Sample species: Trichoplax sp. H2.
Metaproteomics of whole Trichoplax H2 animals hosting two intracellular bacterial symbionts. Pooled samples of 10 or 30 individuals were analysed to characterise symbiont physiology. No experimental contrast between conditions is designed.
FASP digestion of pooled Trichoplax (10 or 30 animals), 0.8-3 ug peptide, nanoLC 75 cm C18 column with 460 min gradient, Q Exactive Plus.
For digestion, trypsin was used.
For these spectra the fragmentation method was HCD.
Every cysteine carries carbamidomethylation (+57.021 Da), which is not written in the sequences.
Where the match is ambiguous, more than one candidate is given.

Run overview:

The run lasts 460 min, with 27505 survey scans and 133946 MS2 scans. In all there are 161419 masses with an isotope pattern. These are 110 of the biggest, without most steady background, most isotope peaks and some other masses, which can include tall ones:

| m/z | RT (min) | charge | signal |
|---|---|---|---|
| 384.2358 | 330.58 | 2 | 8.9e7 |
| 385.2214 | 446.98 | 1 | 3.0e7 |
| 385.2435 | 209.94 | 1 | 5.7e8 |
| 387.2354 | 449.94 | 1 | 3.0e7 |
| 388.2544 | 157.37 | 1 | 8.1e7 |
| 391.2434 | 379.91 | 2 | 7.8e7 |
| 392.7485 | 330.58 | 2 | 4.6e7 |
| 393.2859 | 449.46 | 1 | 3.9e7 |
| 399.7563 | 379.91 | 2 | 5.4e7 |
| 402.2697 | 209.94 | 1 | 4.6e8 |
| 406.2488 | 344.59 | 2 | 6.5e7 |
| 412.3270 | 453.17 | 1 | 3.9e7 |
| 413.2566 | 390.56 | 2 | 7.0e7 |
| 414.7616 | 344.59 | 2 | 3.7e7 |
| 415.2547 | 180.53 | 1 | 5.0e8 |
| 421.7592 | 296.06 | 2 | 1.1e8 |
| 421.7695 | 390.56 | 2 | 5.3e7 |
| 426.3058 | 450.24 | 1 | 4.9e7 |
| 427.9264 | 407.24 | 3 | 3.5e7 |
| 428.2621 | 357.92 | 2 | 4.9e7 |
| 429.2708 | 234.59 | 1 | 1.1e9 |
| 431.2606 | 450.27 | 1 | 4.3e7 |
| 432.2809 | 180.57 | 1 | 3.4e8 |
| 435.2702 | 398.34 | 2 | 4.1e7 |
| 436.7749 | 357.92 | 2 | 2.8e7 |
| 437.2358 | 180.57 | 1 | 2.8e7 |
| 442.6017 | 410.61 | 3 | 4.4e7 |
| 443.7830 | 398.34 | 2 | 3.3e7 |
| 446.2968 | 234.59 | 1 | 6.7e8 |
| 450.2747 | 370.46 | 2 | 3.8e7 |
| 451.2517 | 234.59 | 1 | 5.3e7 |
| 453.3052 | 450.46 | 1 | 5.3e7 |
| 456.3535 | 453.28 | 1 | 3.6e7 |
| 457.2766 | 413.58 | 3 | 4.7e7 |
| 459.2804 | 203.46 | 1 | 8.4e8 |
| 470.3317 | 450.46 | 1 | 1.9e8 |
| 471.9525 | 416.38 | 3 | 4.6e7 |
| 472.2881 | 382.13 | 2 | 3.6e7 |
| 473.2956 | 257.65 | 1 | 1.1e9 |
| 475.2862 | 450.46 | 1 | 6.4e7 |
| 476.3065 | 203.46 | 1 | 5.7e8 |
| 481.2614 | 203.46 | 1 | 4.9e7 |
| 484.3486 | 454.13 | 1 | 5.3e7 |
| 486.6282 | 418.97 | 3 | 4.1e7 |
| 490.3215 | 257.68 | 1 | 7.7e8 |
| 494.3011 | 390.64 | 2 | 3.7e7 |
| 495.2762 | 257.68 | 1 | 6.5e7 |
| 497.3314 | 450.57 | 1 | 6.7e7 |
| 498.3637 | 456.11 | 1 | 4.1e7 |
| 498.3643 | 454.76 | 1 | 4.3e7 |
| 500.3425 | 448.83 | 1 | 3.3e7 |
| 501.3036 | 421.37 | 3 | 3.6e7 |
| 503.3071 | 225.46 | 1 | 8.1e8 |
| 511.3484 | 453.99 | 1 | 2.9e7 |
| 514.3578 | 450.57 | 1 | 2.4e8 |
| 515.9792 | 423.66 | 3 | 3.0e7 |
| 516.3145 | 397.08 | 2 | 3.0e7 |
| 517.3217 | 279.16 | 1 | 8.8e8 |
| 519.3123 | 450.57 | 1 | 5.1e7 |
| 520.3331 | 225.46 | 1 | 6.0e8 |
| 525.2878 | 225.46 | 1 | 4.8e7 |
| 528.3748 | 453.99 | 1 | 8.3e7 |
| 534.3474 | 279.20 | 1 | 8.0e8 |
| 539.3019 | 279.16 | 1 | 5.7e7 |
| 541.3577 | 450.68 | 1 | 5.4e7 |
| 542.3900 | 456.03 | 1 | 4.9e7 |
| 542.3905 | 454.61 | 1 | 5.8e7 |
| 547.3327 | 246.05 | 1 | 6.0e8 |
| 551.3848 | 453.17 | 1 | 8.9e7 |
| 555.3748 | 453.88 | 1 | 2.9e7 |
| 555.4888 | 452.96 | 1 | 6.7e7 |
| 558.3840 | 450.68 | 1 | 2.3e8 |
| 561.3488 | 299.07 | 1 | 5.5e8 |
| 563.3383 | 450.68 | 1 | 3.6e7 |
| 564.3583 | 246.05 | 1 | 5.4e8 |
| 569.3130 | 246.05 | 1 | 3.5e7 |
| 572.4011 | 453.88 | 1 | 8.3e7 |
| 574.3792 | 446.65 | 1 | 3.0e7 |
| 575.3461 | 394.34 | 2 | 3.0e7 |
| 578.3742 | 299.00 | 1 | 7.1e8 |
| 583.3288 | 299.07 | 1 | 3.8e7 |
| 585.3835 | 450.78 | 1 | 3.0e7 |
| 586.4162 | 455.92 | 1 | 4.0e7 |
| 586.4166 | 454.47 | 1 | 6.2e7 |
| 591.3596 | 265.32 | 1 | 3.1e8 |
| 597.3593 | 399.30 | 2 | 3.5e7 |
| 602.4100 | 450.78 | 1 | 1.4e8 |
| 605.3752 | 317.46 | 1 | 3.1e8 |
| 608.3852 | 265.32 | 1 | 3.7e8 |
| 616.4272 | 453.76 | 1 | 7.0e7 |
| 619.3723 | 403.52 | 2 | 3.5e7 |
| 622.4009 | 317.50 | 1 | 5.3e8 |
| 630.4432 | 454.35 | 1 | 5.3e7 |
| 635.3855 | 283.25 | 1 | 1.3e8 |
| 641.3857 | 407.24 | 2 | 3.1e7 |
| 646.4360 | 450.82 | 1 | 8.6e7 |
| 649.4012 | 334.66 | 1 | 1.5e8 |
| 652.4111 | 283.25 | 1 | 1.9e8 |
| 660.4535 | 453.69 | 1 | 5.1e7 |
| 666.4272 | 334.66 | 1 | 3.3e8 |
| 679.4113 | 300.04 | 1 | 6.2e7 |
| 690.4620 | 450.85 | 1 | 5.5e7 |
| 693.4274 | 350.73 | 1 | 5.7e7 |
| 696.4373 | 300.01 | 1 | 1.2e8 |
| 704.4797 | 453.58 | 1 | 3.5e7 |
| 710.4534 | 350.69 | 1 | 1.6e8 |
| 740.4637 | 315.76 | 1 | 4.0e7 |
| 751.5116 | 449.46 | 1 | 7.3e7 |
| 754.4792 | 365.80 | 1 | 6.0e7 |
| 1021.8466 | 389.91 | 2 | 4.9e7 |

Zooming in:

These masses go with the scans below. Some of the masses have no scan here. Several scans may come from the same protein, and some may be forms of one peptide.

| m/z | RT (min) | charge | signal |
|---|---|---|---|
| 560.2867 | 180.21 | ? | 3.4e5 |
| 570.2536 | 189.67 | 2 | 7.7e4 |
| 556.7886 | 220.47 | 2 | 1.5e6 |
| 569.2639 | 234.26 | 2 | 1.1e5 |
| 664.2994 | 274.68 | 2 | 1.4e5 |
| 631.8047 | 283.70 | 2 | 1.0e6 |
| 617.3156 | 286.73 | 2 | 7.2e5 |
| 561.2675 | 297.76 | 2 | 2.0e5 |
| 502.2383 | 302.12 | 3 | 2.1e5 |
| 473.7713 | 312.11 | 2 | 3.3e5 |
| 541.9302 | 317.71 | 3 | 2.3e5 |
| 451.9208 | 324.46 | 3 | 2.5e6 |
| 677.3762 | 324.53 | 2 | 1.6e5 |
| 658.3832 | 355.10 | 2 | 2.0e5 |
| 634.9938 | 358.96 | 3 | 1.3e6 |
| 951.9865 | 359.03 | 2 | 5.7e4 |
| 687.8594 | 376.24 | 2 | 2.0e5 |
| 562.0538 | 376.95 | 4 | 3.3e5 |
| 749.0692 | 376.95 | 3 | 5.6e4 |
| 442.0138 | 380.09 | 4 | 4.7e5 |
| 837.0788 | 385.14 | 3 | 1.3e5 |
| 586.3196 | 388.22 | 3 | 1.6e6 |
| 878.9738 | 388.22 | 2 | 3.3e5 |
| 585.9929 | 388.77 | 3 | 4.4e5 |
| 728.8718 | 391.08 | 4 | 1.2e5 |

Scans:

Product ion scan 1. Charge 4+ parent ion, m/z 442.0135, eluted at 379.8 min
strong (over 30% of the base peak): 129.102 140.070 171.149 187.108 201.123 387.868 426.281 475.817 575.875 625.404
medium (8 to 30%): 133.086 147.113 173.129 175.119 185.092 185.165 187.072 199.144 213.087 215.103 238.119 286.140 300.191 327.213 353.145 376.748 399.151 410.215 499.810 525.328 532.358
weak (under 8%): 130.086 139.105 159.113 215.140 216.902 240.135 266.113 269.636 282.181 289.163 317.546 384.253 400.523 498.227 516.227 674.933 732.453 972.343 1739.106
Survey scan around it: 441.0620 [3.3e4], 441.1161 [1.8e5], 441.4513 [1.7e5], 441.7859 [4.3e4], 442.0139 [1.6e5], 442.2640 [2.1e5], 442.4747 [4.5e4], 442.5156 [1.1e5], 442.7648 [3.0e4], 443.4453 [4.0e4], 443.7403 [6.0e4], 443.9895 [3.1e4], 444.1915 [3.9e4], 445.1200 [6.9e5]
Assignment: ETADVVSLVVVKPRPR (prob. 99%)
From: Disks large-like protein 1 (TrispH2_000924, A0ACD6BAH5, Trichoplax sp.)
Assignments: 159.113 (internal VS-CO) | 171.149 (internal VV-CO) | 173.129 (internal SL-CO) | 175.119 (y(1)) | 187.072 (internal AD) | 187.108 (internal VS) | 199.144 (internal VV) | 201.123 (internal SL) | 213.087 (b(2)-H2O) | 215.103 (internal DV) | 282.181 (internal VSL-H2O) | 286.140 (internal ADV) | 300.191 (internal VSL) | 317.546 (y(8) 3+) | 327.213 (y(5) 2+) | 376.748 (y(6) 2+) | 384.253 (y(10) 3+) | 399.151 (b(4)-H2O) | 426.281 (y(7) 2+) | 475.817 (y(8) 2+) | 516.227 (b(5)) | 525.328 (y(4)) | 532.358 (y(9) 2+) | 575.875 (y(10) 2+) | 625.404 (y(11) 2+) | 732.453 (y(13) 2+)

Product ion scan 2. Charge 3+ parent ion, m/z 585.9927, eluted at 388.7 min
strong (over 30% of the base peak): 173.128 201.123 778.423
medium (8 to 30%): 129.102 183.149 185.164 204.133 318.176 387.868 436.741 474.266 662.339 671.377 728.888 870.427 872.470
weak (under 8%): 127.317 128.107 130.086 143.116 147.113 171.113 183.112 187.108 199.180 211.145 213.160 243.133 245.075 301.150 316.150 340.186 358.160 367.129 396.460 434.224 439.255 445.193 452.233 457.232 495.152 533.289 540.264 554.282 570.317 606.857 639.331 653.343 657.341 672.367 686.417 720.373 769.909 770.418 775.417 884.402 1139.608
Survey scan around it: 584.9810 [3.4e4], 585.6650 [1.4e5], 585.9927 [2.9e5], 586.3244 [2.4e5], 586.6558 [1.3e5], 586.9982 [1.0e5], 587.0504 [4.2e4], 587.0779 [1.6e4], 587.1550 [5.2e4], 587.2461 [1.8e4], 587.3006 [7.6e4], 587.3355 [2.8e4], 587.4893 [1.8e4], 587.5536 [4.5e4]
Assignment: SLVDELRQEVIGVNGK (prob. 99%)
From: Small ribosomal subunit protein RACK1 (TRIADDRAFT_37621, B3RW27, Trichoplax adhaerens)
Assignments: 129.102 (y(1)-H2O) | 130.086 (y(1)-NH3) | 143.116 (internal IG-CO) | 147.113 (y(1)) | 171.113 (internal IG) | 173.128 (a(2)) | 183.112 (b(2)-H2O) | 185.164 (internal LV-CO) | 187.108 (y(2)-NH3) | 201.123 (b(2)) | 204.133 (y(2)) | 213.160 (internal LV) | 243.133 (internal EL) | 245.075 (internal DE) | 301.150 (y(3)-NH3) | 318.176 (y(3)) | 358.160 (internal DEL) | 474.266 (y(5)) | 570.317 (y(6)-NH3) | 606.857 (y(11) 2+) | 639.331 (b(6)-H2O) | 657.341 (b(6)) | 671.377 (y(12) 2+) | 686.417 (y(7)) | 720.373 (y(13)-NH3 2+) | 728.888 (y(13) 2+) | 769.909 (y(14)-NH3 2+) | 778.423 (y(14) 2+)

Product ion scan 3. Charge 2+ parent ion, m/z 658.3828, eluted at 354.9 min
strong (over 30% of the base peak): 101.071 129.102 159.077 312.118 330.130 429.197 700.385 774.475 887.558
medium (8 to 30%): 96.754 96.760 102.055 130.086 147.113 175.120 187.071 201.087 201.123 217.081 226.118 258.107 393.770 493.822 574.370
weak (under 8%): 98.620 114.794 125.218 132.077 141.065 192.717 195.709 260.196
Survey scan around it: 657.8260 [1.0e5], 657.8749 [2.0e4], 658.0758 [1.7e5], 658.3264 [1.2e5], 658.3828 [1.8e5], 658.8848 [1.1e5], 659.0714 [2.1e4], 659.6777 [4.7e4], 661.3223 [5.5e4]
Assignment: (ac)-ASEVISLRGTLK (prob. 99%)
From: Small ribosomal subunit protein RACK1 (TRIADDRAFT_37621, B3RW27, Trichoplax adhaerens)
Assignments: 102.055 (imm(E)) | 129.102 (y(1)-H2O) | 130.086 (y(1)-NH3) | 147.113 (y(1)) | 201.087 (b(2)) | 260.196 (y(2)) | 312.118 (b(3)-H2O) | 330.130 (b(3)) | 429.197 (b(4)) | 493.822 (y(9) 2+) | 574.370 (y(5)) | 774.475 (y(7)) | 887.558 (y(8))

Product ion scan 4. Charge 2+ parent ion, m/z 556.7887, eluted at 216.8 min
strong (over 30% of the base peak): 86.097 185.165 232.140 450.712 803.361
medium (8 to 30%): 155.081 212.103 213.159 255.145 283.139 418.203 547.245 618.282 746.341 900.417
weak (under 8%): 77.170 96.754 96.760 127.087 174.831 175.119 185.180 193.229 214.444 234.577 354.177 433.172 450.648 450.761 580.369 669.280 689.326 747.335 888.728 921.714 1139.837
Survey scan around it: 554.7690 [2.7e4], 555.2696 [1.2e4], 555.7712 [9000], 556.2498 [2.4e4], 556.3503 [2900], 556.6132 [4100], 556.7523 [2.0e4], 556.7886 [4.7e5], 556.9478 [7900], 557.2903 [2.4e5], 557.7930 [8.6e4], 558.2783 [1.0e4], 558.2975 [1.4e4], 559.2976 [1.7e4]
Assignment: VIPGGAAEADGR (prob. 99%)
From: Disks large-like protein 1 (TrispH2_000924, A0ACD6BAH5, Trichoplax sp.)
Assignments: 86.097 (imm(L/I)) | 127.087 (internal PG-CO) | 155.081 (internal PG) | 175.119 (y(1)) | 185.165 (a(2)) | 212.103 (internal PGG) | 213.159 (b(2)) | 232.140 (y(2)) | 283.139 (internal PGGA) | 354.177 (internal PGGAA) | 418.203 (y(4)) | 450.712 (y(10) 2+) | 547.245 (y(5)) | 618.282 (y(6)) | 689.326 (y(7)) | 746.341 (y(8)) | 803.361 (y(9)) | 900.417 (y(10))

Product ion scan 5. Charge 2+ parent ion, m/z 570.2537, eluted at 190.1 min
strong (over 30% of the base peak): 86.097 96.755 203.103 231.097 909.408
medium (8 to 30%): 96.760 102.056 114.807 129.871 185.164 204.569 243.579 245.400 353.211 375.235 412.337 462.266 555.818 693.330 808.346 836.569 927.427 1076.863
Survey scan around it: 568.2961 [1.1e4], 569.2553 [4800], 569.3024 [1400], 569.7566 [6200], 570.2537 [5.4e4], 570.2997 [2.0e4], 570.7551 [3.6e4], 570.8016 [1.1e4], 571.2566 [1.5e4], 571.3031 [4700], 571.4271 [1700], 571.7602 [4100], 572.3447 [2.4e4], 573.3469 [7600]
Assignment: TETDCASISR (prob. 90%)
From: ADAM10 endopeptidase (TRIADDRAFT_52298, B3RMA9, Trichoplax adhaerens)
Assignments: 86.097 (imm(L/I)) | 102.056 (imm(E)) | 203.103 (a(2)) | 231.097 (b(2)) | 375.235 (y(3)) | 462.266 (y(4)) | 693.330 (y(6)) | 909.408 (y(8))

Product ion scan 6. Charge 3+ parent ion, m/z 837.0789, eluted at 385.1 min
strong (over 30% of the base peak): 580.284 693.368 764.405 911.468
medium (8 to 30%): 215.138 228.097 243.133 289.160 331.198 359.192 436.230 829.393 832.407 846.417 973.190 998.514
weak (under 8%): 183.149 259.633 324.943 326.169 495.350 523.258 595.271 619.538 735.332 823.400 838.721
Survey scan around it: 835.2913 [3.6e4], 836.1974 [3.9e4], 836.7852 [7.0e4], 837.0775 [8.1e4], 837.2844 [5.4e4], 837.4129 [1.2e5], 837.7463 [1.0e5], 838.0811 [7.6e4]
Assignment: LETSTSNLPIDGPDASFALGSFGGR (prob. 90%)
From: Very long-chain specific acyl-CoA dehydrogenase, mitochondrial (TRIADDRAFT_20833, B3RN56, Trichoplax adhaerens)
Assignments: 215.138 (a(2)) | 243.133 (b(2)) | 289.160 (y(3)) | 326.169 (b(3)-H2O) | 436.230 (y(4)) | 523.258 (y(5)) | 580.284 (y(6)) | 595.271 (internal PIDGPD) | 693.368 (y(7)) | 764.405 (y(8)) | 823.400 (y(17)-H2O 2+) | 829.393 (b(8)-NH3) | 832.407 (y(17) 2+) | 846.417 (b(8)) | 911.468 (y(9)) | 998.514 (y(10))

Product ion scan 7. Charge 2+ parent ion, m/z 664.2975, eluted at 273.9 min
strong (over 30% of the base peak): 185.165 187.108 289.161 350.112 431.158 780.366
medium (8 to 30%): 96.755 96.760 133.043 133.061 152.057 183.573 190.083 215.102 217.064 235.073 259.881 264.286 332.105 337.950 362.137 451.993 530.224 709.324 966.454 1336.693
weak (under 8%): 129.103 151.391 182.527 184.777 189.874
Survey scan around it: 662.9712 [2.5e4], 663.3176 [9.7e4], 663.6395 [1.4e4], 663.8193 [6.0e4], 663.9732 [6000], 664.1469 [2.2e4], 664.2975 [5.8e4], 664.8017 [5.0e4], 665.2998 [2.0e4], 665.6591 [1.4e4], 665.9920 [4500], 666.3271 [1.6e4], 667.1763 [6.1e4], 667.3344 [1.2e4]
Assignment: DVM(ox)SVAFSADNR (prob. 90%)
From: Small ribosomal subunit protein RACK1 (TRIADDRAFT_37621, B3RW27, Trichoplax adhaerens)
Assignments: 187.108 (a(2)) | 215.102 (b(2)) | 217.064 (internal M(ox)S-H2O) | 235.073 (internal M(ox)S) | 289.161 (y(2)) | 362.137 (b(3)) | 431.158 (b(4)-H2O) | 530.224 (b(5)-H2O) | 709.324 (y(6)) | 780.366 (y(7)) | 966.454 (y(9))

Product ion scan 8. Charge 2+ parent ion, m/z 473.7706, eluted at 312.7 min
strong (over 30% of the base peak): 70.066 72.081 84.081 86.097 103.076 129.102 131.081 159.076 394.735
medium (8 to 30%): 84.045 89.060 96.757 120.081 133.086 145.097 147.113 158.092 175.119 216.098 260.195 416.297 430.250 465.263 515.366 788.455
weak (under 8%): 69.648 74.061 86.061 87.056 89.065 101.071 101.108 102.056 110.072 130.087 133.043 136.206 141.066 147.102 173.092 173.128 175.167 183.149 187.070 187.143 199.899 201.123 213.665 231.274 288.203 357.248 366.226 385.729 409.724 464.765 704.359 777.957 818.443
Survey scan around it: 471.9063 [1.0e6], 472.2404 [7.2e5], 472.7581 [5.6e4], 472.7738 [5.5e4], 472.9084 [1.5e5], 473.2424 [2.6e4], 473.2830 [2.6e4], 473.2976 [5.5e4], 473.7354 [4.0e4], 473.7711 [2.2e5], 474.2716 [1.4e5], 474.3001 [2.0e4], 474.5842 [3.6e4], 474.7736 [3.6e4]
Assignment: SAGSEVKLR (prob. 90%)
From: Disks large-like protein 1 (TrispH2_000924, A0ACD6BAH5, Trichoplax sp.)
Assignments: 72.081 (imm(V)) | 84.045 (imm(E-H2O)) | 84.081 (imm(K-NH3)) | 86.097 (imm(L/I)) | 101.108 (imm(K)) | 102.056 (imm(E)) | 131.081 (a(2)) | 141.066 (b(2)-H2O) | 158.092 (y(1)-NH3) | 159.076 (b(2)) | 175.119 (y(1)) | 216.098 (b(3)) | 288.203 (y(2)) | 366.226 (y(6) 2+) | 385.729 (y(7)-H2O 2+) | 394.735 (y(7) 2+) | 416.297 (y(3)) | 430.250 (y(8) 2+) | 464.765 (precursor-H2O 2+) | 515.366 (y(4)) | 788.455 (y(7))

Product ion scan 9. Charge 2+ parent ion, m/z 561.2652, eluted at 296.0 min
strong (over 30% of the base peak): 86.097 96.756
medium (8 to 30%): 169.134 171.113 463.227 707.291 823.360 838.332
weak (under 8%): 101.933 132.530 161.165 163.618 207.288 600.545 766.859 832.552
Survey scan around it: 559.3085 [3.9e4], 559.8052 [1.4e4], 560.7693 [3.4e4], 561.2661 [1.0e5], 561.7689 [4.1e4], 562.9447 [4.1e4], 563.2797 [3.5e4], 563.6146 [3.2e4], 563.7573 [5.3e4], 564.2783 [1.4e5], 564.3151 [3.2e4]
Assignment: LGIMEDSSNR (prob. 90%)
From: Heat shock protein 90 (TRIADDRAFT_34310, B3SE50, Trichoplax adhaerens)
Assignments: 86.097 (imm(L/I)) | 171.113 (b(2)) | 463.227 (y(4)) | 707.291 (y(6)) | 838.332 (y(7))

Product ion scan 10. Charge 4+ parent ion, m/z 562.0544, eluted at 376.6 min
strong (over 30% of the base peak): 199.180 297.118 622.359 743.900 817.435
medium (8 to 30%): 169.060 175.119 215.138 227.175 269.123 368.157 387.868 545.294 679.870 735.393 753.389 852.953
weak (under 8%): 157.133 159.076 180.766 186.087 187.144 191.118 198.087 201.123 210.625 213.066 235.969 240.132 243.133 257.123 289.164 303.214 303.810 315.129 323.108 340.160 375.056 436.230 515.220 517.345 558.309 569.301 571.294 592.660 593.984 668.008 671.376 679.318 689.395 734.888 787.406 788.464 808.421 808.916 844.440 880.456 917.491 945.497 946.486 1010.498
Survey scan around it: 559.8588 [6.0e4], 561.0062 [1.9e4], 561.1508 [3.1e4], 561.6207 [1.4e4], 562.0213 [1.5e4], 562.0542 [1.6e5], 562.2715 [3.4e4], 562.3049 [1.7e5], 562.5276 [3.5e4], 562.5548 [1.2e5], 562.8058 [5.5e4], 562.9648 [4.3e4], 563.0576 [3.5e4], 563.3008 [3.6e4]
Assignment: IIEGGAAFQDGRLEVGDRITK (prob. 99%)
From: Disks large-like protein 1 (TrispH2_000924, A0ACD6BAH5, Trichoplax sp.)
Assignments: 186.087 (internal GGA) | 187.144 (internal IT-CO) | 199.180 (a(2)) | 215.138 (internal IT) | 227.175 (b(2)) | 243.133 (internal IE) | 257.123 (internal GGAA) | 315.129 (internal EGGA) | 517.345 (y(4)) | 545.294 (y(14) 3+) | 592.660 (y(16) 3+) | 622.359 (y(11) 2+) | 671.376 (y(6)-H2O) | 679.870 (y(12) 2+) | 689.395 (y(6)) | 734.888 (y(13)-H2O 2+) | 735.393 (y(13)-NH3 2+) | 743.900 (y(13) 2+) | 788.464 (y(7)) | 808.421 (y(14)-H2O 2+) | 808.916 (y(14)-NH3 2+) | 817.435 (y(14) 2+) | 844.440 (y(15)-NH3 2+) | 852.953 (y(15) 2+) | 917.491 (y(8)) | 945.497 (y(18) 2+)

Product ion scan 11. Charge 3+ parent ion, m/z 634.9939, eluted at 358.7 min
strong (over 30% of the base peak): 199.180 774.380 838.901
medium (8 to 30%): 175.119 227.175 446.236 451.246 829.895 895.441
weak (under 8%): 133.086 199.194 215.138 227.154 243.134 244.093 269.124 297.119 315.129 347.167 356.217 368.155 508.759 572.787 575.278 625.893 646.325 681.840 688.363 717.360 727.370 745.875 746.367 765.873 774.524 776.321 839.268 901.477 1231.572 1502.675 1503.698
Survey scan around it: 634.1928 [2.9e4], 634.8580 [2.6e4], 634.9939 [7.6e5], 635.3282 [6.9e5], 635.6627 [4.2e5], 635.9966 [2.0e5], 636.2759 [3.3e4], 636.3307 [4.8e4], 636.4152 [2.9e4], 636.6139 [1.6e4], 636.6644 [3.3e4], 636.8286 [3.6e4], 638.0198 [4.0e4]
Against scan 10, this peptide measures about 342.23 Da lighter. Recurring here: that scan's b(2). Moved by the same mass, divided by the ion's charge: that scan's y(4) to 175.119 (y(1) here), y(6) to 347.167 (y(3) here), y(7) to 446.236 (y(4) here), y(11) 2+ to 451.246 (y(8) 2+ here), y(12) 2+ to 508.759 (y(9) 2+ here).
Assignment: IIEGGAAFQDGRLEVGDR (prob. 99%)
From: Disks large-like protein 1 (TrispH2_000924, A0ACD6BAH5, Trichoplax sp.)
Assignments: 175.119 (y(1)) | 199.180 (a(2)) | 215.138 (internal IE-CO) | 227.175 (b(2)) | 243.134 (internal IE) | 244.093 (internal QD) | 315.129 (internal EGGA) | 347.167 (y(3)) | 356.217 (b(3)) | 446.236 (y(4)) | 451.246 (y(8) 2+) | 508.759 (y(9) 2+) | 572.787 (y(10) 2+) | 575.278 (y(5)) | 646.325 (y(11) 2+) | 681.840 (y(12) 2+) | 688.363 (y(6)) | 717.360 (y(13) 2+) | 745.875 (y(14) 2+) | 765.873 (y(15)-NH3 2+) | 774.380 (y(15) 2+) | 829.895 (y(16)-H2O 2+) | 838.901 (y(16) 2+) | 895.441 (y(17) 2+) | 901.477 (y(8))

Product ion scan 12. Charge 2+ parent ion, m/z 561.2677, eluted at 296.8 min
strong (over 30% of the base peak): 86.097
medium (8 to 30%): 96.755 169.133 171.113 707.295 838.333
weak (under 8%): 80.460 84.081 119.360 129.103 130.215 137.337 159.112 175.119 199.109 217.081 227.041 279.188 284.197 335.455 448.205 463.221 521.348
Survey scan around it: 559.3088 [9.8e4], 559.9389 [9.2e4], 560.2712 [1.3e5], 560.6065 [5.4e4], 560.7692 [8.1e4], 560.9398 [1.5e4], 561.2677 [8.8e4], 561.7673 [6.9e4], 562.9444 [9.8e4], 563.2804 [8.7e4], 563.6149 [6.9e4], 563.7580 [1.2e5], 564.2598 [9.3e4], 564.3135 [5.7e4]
The same precursor as scan 9. Shared peaks include that scan's b(2), y(4), y(6) and y(7).
Assignment: LGIMEDSSNR (prob. 99%)
From: Heat shock protein 90 (TRIADDRAFT_34310, B3SE50, Trichoplax adhaerens)
Assignments: 86.097 (imm(L/I)) | 171.113 (b(2)) | 175.119 (y(1)) | 284.197 (b(3)) | 463.221 (y(4)) | 707.295 (y(6)) | 838.333 (y(7))

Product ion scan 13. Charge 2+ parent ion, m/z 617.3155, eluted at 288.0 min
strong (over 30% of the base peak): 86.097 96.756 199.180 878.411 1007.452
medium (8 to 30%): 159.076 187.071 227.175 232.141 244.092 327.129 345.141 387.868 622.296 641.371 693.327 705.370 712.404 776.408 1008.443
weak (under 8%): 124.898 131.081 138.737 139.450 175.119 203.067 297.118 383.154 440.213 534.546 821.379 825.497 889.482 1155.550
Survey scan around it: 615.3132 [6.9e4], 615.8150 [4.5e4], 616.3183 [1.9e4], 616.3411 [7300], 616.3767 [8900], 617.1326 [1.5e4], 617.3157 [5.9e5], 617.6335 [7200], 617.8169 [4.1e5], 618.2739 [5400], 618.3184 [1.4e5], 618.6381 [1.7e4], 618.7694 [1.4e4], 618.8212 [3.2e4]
Against scan 11, this peptide measures about 669.34 Da lighter. Shared peaks include scan 11's b(2) and y(1). Shifted by that mass: scan 11's y(8) to 232.141 (y(2) here).
Assignment: IIEGGAAFQDGR (prob. 99%)
From: Disks large-like protein 1 (TrispH2_000924, A0ACD6BAH5, Trichoplax sp.)
Assignments: 86.097 (imm(L/I)) | 159.076 (internal EG-CO) | 175.119 (y(1)) | 187.071 (internal EG) | 199.180 (a(2)) | 227.175 (b(2)) | 232.141 (y(2)) | 244.092 (internal QD) | 622.296 (y(5)) | 693.327 (y(6)) | 878.411 (y(9)) | 1007.452 (y(10))

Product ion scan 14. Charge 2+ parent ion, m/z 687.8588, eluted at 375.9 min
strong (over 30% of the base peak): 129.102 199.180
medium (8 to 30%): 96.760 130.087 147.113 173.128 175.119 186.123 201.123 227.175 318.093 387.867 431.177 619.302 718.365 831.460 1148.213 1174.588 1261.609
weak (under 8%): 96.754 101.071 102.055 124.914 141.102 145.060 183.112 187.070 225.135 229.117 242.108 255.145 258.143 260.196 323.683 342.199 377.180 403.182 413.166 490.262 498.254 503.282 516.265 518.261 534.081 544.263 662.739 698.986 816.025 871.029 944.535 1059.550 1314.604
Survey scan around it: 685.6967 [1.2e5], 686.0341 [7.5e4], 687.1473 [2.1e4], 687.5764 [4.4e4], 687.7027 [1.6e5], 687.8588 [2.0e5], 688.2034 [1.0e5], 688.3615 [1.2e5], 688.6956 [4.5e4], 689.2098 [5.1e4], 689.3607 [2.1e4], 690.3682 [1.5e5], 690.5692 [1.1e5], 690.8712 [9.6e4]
Assignment: ISDDLLVELSDR (prob. 99%)
From: Disks large-like protein 1 (TrispH2_000924, A0ACD6BAH5, Trichoplax sp.)
Assignments: 102.055 (imm(E)) | 173.128 (a(2)) | 175.119 (y(1)) | 183.112 (b(2)-H2O) | 201.123 (b(2)) | 318.093 (internal SDD) | 377.180 (y(3)) | 403.182 (a(4)) | 413.166 (b(4)-H2O) | 431.177 (b(4)) | 490.262 (y(4)) | 516.265 (a(5)) | 544.263 (b(5)) | 619.302 (y(5)) | 718.365 (y(6)) | 831.460 (y(7)) | 944.535 (y(8)) | 1059.550 (y(9)) | 1174.588 (y(10)) | 1261.609 (y(11))

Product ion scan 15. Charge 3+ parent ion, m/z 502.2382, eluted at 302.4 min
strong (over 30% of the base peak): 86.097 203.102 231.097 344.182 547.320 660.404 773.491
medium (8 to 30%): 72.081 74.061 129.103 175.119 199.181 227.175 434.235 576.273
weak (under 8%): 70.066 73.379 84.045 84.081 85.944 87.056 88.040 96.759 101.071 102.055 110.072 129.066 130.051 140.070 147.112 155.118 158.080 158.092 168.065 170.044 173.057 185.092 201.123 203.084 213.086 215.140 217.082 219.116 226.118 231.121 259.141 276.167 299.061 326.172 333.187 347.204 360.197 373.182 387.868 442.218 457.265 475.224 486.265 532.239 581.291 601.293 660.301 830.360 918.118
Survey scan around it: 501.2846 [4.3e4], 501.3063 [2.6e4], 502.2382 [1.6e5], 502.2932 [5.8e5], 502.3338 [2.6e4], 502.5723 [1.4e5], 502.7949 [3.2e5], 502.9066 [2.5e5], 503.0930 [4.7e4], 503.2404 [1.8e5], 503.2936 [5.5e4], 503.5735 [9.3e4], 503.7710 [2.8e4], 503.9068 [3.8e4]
Assignment: RTDLDGDGVTDNAR (prob. 99%)
From: ADAM10 endopeptidase (TRIADDRAFT_52298, B3RMA9, Trichoplax adhaerens)
Assignments: 72.081 (imm(V)) | 74.061 (imm(T)) | 86.097 (imm(L/I)) | 87.056 (imm(N)) | 88.040 (imm(D)) | 158.092 (y(1)-NH3) | 175.119 (y(1)) | 360.197 (y(3)) | 373.182 (b(3)) | 475.224 (y(4)) | 486.265 (b(4)) | 576.273 (y(5)) | 601.293 (b(5)) | 830.360 (b(8))
Probable second peptide in the scan: TEIIISATR, 2+, precursor 502.29. Ions: 231.097 (b(2)) | 276.167 (y(2)) | 344.182 (b(3)) | 347.204 (y(3)) | 434.235 (y(4)) | 457.265 (b(4)) | 547.320 (y(5)) | 660.404 (y(6)) | 773.491 (y(7))

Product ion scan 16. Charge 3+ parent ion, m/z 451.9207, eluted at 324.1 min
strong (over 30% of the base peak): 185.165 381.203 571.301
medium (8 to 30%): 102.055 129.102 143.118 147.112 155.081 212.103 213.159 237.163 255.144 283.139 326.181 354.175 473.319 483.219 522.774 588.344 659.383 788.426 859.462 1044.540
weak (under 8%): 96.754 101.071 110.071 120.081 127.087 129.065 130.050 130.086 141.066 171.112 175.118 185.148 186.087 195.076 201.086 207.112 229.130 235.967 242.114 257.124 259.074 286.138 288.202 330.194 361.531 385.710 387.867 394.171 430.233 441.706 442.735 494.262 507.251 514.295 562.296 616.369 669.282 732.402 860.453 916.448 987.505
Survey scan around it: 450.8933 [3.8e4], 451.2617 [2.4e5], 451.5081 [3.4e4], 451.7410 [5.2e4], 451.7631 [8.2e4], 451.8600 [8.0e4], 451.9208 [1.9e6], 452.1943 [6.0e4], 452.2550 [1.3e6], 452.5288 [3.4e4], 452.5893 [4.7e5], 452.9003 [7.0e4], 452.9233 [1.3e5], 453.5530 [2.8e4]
Relative to scan 4, the neutral mass is about 241.18 Da heavier. The peaks in common include that scan's b(2). Shifted by that mass: that scan's y(2) to 473.319 (y(4) here), y(4) to 659.383 (y(6) here), y(5) to 788.426 (y(7) here), y(6) to 859.462 (y(8) here), y(9) to 1044.540 (y(11) here).
Assignment: VIPGGAAEADGRLK (prob. 99%)
From: Disks large-like protein 1 (TrispH2_000924, A0ACD6BAH5, Trichoplax sp.)
Assignments: 101.071 (internal GA-CO) | 102.055 (imm(E)) | 127.087 (internal PG-CO) | 129.065 (internal GA) | 129.102 (y(1)-H2O) | 130.086 (y(1)-NH3) | 147.112 (y(1)) | 155.081 (internal PG) | 185.165 (a(2)) | 186.087 (internal GGA) | 201.086 (internal AE) | 212.103 (internal PGG) | 213.159 (b(2)) | 237.163 (y(4) 2+) | 257.124 (internal GGAA) | 283.139 (internal PGGA) | 330.194 (y(6) 2+) | 354.175 (internal PGGAA) | 381.203 (y(12) 3+) | 385.710 (y(7)-H2O 2+) | 430.233 (y(8) 2+) | 473.319 (y(4)) | 483.219 (internal PGGAAE) | 494.262 (y(10) 2+) | 522.774 (y(11) 2+) | 562.296 (y(12)-H2O 2+) | 571.301 (y(12) 2+) | 588.344 (y(5)) | 659.383 (y(6)) | 788.426 (y(7)) | 859.462 (y(8)) | 1044.540 (y(11))

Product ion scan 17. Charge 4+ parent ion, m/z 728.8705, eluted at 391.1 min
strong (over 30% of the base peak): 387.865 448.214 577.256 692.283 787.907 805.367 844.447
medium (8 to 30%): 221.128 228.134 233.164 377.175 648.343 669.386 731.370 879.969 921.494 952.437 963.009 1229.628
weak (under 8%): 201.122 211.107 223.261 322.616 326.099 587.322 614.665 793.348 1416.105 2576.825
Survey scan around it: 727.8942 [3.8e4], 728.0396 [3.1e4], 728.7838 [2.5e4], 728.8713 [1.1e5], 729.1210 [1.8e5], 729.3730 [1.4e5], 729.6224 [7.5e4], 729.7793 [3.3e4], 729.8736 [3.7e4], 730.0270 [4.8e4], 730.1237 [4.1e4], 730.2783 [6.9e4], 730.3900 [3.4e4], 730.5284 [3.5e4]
Assignment: AIKENLPTAEHEQLLATTFIDEASDR (prob. 90%)
From: Very long-chain specific acyl-CoA dehydrogenase, mitochondrial (TRIADDRAFT_20833, B3RN56, Trichoplax adhaerens)
Assignments: 228.134 (internal NL) | 377.175 (y(3)) | 448.214 (y(4)) | 577.256 (y(5)) | 669.386 (b(6)) | 692.283 (y(6)) | 731.370 (b(13) 2+) | 787.907 (b(14) 2+) | 805.367 (y(7)) | 844.447 (b(15) 2+) | 879.969 (b(16) 2+) | 921.494 (b(9)-NH3) | 952.437 (y(8))

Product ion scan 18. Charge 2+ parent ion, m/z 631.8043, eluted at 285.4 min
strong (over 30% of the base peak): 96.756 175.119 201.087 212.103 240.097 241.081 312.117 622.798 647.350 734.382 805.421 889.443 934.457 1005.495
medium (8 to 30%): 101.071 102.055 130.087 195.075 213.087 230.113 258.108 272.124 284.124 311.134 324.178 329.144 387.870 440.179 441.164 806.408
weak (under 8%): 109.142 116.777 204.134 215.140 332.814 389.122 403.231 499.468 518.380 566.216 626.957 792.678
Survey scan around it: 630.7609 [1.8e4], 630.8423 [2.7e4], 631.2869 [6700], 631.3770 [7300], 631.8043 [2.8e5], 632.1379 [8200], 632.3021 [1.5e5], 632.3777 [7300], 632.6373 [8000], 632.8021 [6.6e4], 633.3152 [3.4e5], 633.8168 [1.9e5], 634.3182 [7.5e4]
Assignment: QEAEASPFVER (prob. 99%)
From: Heat shock protein 90 (TRIADDRAFT_34310, B3SE50, Trichoplax adhaerens)
Assignments: 101.071 (a(1)) | 102.055 (imm(E)) | 175.119 (y(1)) | 201.087 (internal EA) | 230.113 (a(2)) | 240.097 (b(2)-H2O) | 241.081 (b(2)-NH3) | 258.108 (b(2)) | 272.124 (internal AEA) | 311.134 (b(3)-H2O) | 312.117 (b(3)-NH3) | 324.178 (y(5) 2+) | 329.144 (b(3)) | 403.231 (y(3)) | 440.179 (b(4)-H2O) | 441.164 (b(4)-NH3) | 622.798 (precursor-H2O 2+) | 647.350 (y(5)) | 734.382 (y(6)) | 805.421 (y(7)) | 934.457 (y(8)) | 1005.495 (y(9))

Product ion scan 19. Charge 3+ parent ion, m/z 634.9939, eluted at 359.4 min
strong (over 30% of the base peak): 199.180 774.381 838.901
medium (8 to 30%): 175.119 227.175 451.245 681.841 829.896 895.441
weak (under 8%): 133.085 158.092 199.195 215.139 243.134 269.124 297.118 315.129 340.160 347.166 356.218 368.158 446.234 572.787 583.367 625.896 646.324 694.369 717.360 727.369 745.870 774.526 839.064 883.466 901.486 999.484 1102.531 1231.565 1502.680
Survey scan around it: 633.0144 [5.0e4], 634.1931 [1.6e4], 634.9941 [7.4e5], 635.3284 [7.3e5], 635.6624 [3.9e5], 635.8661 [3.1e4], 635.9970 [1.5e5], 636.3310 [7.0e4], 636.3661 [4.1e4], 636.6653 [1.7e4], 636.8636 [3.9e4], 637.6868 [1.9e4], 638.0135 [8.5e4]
Same precursor as scan 11. The peaks in common include that scan's y(10) 2+, y(11) 2+, y(12) 2+, y(13) 2+, y(14) 2+, y(15) 2+, y(16) 2+ and y(17) 2+.
Assignment: IIEGGAAFQDGRLEVGDR (prob. 99%)
From: Disks large-like protein 1 (TrispH2_000924, A0ACD6BAH5, Trichoplax sp.)
Assignments: 158.092 (y(1)-NH3) | 175.119 (y(1)) | 199.180 (a(2)) | 215.139 (internal IE-CO) | 227.175 (b(2)) | 243.134 (internal IE) | 315.129 (internal EGGA) | 347.166 (y(3)) | 356.218 (b(3)) | 446.234 (y(4)) | 451.245 (y(8) 2+) | 572.787 (y(10) 2+) | 646.324 (y(11) 2+) | 681.841 (y(12) 2+) | 717.360 (y(13) 2+) | 745.870 (y(14) 2+) | 774.381 (y(15) 2+) | 829.896 (y(16)-H2O 2+) | 838.901 (y(16) 2+) | 883.466 (y(8)-H2O) | 895.441 (y(17) 2+) | 901.486 (y(8)) | 999.484 (y(9)-NH3)

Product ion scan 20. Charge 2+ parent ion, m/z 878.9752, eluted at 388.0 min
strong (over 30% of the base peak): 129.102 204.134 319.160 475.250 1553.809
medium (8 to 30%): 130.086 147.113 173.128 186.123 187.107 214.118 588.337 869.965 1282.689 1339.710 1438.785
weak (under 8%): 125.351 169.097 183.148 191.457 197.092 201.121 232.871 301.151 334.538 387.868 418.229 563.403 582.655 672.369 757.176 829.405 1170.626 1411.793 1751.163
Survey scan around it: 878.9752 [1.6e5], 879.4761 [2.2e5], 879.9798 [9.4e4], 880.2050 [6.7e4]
Against scan 2, this peptide measures about 0.98 Da heavier. Recurring here: that scan's b(2), y(1) and y(2). Shifted by that mass: that scan's y(3) to 319.160, y(5) to 475.250.
Assignment: SLVDELRQEVIGVN(deam)GK (prob. 90%)
From: Small ribosomal subunit protein RACK1 (TRIADDRAFT_37621, B3RW27, Trichoplax adhaerens)
Assignments: 129.102 (y(1)-H2O) | 130.086 (y(1)-NH3) | 147.113 (y(1)) | 173.128 (a(2)) | 186.123 (y(2)-H2O) | 187.107 (y(2)-NH3) | 201.121 (b(2)) | 204.134 (y(2)) | 301.151 (y(3)-H2O) | 319.160 (y(3)) | 418.229 (y(4)) | 475.250 (y(5)) | 588.337 (y(6)) | 869.965 (precursor-H2O 2+) | 1282.689 (b(11)) | 1339.710 (b(12)) | 1438.785 (b(13)) | 1553.809 (b(14))

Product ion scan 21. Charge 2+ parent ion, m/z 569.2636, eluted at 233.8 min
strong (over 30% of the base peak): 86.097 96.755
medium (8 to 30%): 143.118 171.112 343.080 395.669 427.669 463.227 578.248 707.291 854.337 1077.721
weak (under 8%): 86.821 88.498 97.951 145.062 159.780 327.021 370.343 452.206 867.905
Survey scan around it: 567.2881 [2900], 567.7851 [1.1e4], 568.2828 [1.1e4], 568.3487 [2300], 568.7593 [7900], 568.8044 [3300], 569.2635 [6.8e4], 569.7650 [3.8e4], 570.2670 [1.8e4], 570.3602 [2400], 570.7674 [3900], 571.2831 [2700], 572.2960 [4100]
Compared with scan 12, the neutral mass is about 15.99 Da heavier. The peaks in common include scan 12's b(2), y(4) and y(6). Shifted by that mass: scan 12's y(7) to 854.337.
Assignment: LGIM(ox)EDSSNR (prob. 99%)
From: Heat shock protein 90 (TRIADDRAFT_34310, B3SE50, Trichoplax adhaerens)
Assignments: 86.097 (imm(L/I)) | 143.118 (a(2)) | 171.112 (b(2)) | 395.669 (y(7)-CH4SO 2+) | 427.669 (y(7) 2+) | 463.227 (y(4)) | 578.248 (y(5)) | 707.291 (y(6)) | 854.337 (y(7))

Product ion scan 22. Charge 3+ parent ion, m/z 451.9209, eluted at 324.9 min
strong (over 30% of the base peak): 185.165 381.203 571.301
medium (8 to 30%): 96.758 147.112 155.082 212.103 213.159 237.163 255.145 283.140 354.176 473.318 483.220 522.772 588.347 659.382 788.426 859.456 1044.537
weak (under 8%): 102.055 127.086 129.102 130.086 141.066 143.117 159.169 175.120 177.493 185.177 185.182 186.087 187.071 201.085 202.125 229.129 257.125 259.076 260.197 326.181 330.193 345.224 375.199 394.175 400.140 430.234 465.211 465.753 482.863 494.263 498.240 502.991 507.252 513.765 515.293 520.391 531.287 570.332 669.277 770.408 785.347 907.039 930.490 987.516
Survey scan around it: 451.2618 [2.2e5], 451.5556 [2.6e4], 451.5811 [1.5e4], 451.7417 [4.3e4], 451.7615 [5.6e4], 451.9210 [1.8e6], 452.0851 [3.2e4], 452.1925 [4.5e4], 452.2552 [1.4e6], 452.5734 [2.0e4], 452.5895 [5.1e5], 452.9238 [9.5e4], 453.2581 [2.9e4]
Same precursor as scan 16. Shared peaks include scan 16's y(7), y(8), y(8) 2+, y(10) 2+, y(11), y(11) 2+, y(12) 2+ and y(12) 3+.
Assignment: VIPGGAAEADGRLK (prob. 99%)
From: Disks large-like protein 1 (TrispH2_000924, A0ACD6BAH5, Trichoplax sp.)
Assignments: 102.055 (imm(E)) | 127.086 (internal PG-CO) | 129.102 (y(1)-H2O) | 130.086 (y(1)-NH3) | 147.112 (y(1)) | 155.082 (internal PG) | 185.165 (a(2)) | 186.087 (internal GGA) | 187.071 (internal AD) | 201.085 (internal AE) | 212.103 (internal PGG) | 213.159 (b(2)) | 237.163 (y(4) 2+) | 257.125 (internal GGAA) | 260.197 (y(2)) | 283.140 (internal PGGA) | 330.193 (y(6) 2+) | 354.176 (internal PGGAA) | 381.203 (y(12) 3+) | 430.234 (y(8) 2+) | 465.753 (y(9) 2+) | 473.318 (y(4)) | 483.220 (internal PGGAAE) | 494.263 (y(10) 2+) | 513.765 (y(11)-H2O 2+) | 522.772 (y(11) 2+) | 570.332 (y(5)-H2O) | 571.301 (y(12) 2+) | 588.347 (y(5)) | 659.382 (y(6)) | 770.408 (y(7)-H2O) | 788.426 (y(7)) | 859.456 (y(8)) | 930.490 (y(9)) | 987.516 (y(10)) | 1044.537 (y(11))

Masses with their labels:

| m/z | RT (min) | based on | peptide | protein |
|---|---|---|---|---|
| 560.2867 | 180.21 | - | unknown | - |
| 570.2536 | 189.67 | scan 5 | TETDCASISR | ADAM10 endopeptidase (B3RMA9) |
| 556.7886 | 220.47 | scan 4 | VIPGGAAEADGR | Disks large-like protein 1 (A0ACD6BAH5) |
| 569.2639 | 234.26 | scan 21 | LGIM(ox)EDSSNR | Heat shock protein 90 (B3SE50) |
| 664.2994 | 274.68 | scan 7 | DVM(ox)SVAFSADNR | Small ribosomal subunit protein RACK1 (B3RW27) |
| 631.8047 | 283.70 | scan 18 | QEAEASPFVER | Heat shock protein 90 (B3SE50) |
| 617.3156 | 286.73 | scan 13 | IIEGGAAFQDGR | Disks large-like protein 1 (A0ACD6BAH5) |
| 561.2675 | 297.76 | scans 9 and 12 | LGIMEDSSNR | Heat shock protein 90 (B3SE50) |
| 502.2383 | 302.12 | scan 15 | RTDLDGDGVTDNAR | ADAM10 endopeptidase (B3RMA9) |
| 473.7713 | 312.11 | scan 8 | SAGSEVKLR | Disks large-like protein 1 (A0ACD6BAH5) |
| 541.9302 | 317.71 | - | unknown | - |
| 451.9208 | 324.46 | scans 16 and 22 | VIPGGAAEADGRLK | Disks large-like protein 1 (A0ACD6BAH5) |
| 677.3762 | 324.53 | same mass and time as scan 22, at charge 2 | VIPGGAAEADGRLK | Disks large-like protein 1 (A0ACD6BAH5) |
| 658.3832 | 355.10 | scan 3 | (ac)-ASEVISLRGTLK | Small ribosomal subunit protein RACK1 (B3RW27) |
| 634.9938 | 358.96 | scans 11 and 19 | IIEGGAAFQDGRLEVGDR | Disks large-like protein 1 (A0ACD6BAH5) |
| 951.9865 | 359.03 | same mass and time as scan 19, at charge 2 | IIEGGAAFQDGRLEVGDR | Disks large-like protein 1 (A0ACD6BAH5) |
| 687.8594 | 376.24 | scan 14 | ISDDLLVELSDR | Disks large-like protein 1 (A0ACD6BAH5) |
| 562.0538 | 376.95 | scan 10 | IIEGGAAFQDGRLEVGDRITK | Disks large-like protein 1 (A0ACD6BAH5) |
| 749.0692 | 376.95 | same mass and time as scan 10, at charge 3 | IIEGGAAFQDGRLEVGDRITK | Disks large-like protein 1 (A0ACD6BAH5) |
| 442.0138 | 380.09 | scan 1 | ETADVVSLVVVKPRPR | Disks large-like protein 1 (A0ACD6BAH5) |
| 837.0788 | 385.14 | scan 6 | LETSTSNLPIDGPDASFALGSFGGR | Very long-chain specific acyl-CoA dehydrogenase, mitochondrial (B3RN56) |
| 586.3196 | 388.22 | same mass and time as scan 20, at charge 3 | SLVDELRQEVIGVN(deam)GK | Small ribosomal subunit protein RACK1 (B3RW27) |
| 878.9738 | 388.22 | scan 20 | SLVDELRQEVIGVN(deam)GK | Small ribosomal subunit protein RACK1 (B3RW27) |
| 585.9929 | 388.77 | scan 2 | SLVDELRQEVIGVNGK | Small ribosomal subunit protein RACK1 (B3RW27) |
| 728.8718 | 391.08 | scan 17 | AIKENLPTAEHEQLLATTFIDEASDR | Very long-chain specific acyl-CoA dehydrogenase, mitochondrial (B3RN56) |

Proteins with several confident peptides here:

- Scans 1, 4, 8, 10, 11, 13, 14, 16, 19 and 22: 8 peptides of Disks large-like protein 1 (TrispH2_000924, A0ACD6BAH5, Trichoplax sp.). These scans cover residues 192-205, 232-240, 290-310, 330-345 and 674-685 of its 853 residues.
- Scans 2, 3, 7 and 20: 3 peptides of Small ribosomal subunit protein RACK1 (TRIADDRAFT_37621, B3RW27, Trichoplax adhaerens). These scans cover residues 2-13, 108-119 and 266-281 of its 322 residues.
- Scans 5 and 15: 2 peptides of ADAM10 endopeptidase (TRIADDRAFT_52298, B3RMA9, Trichoplax adhaerens). These scans cover residues 200-213 and 457-466 of its 658 residues.
- Scans 6 and 17: 2 peptides of Very long-chain specific acyl-CoA dehydrogenase, mitochondrial (TRIADDRAFT_20833, B3RN56, Trichoplax adhaerens). These scans cover residues 36-60 and 567-592 of its 633 residues.
- Scans 9, 12, 18 and 21: 2 peptides of Heat shock protein 90 (TRIADDRAFT_34310, B3SE50, Trichoplax adhaerens). These scans cover residues 157-166 and 211-221 of its 243 residues.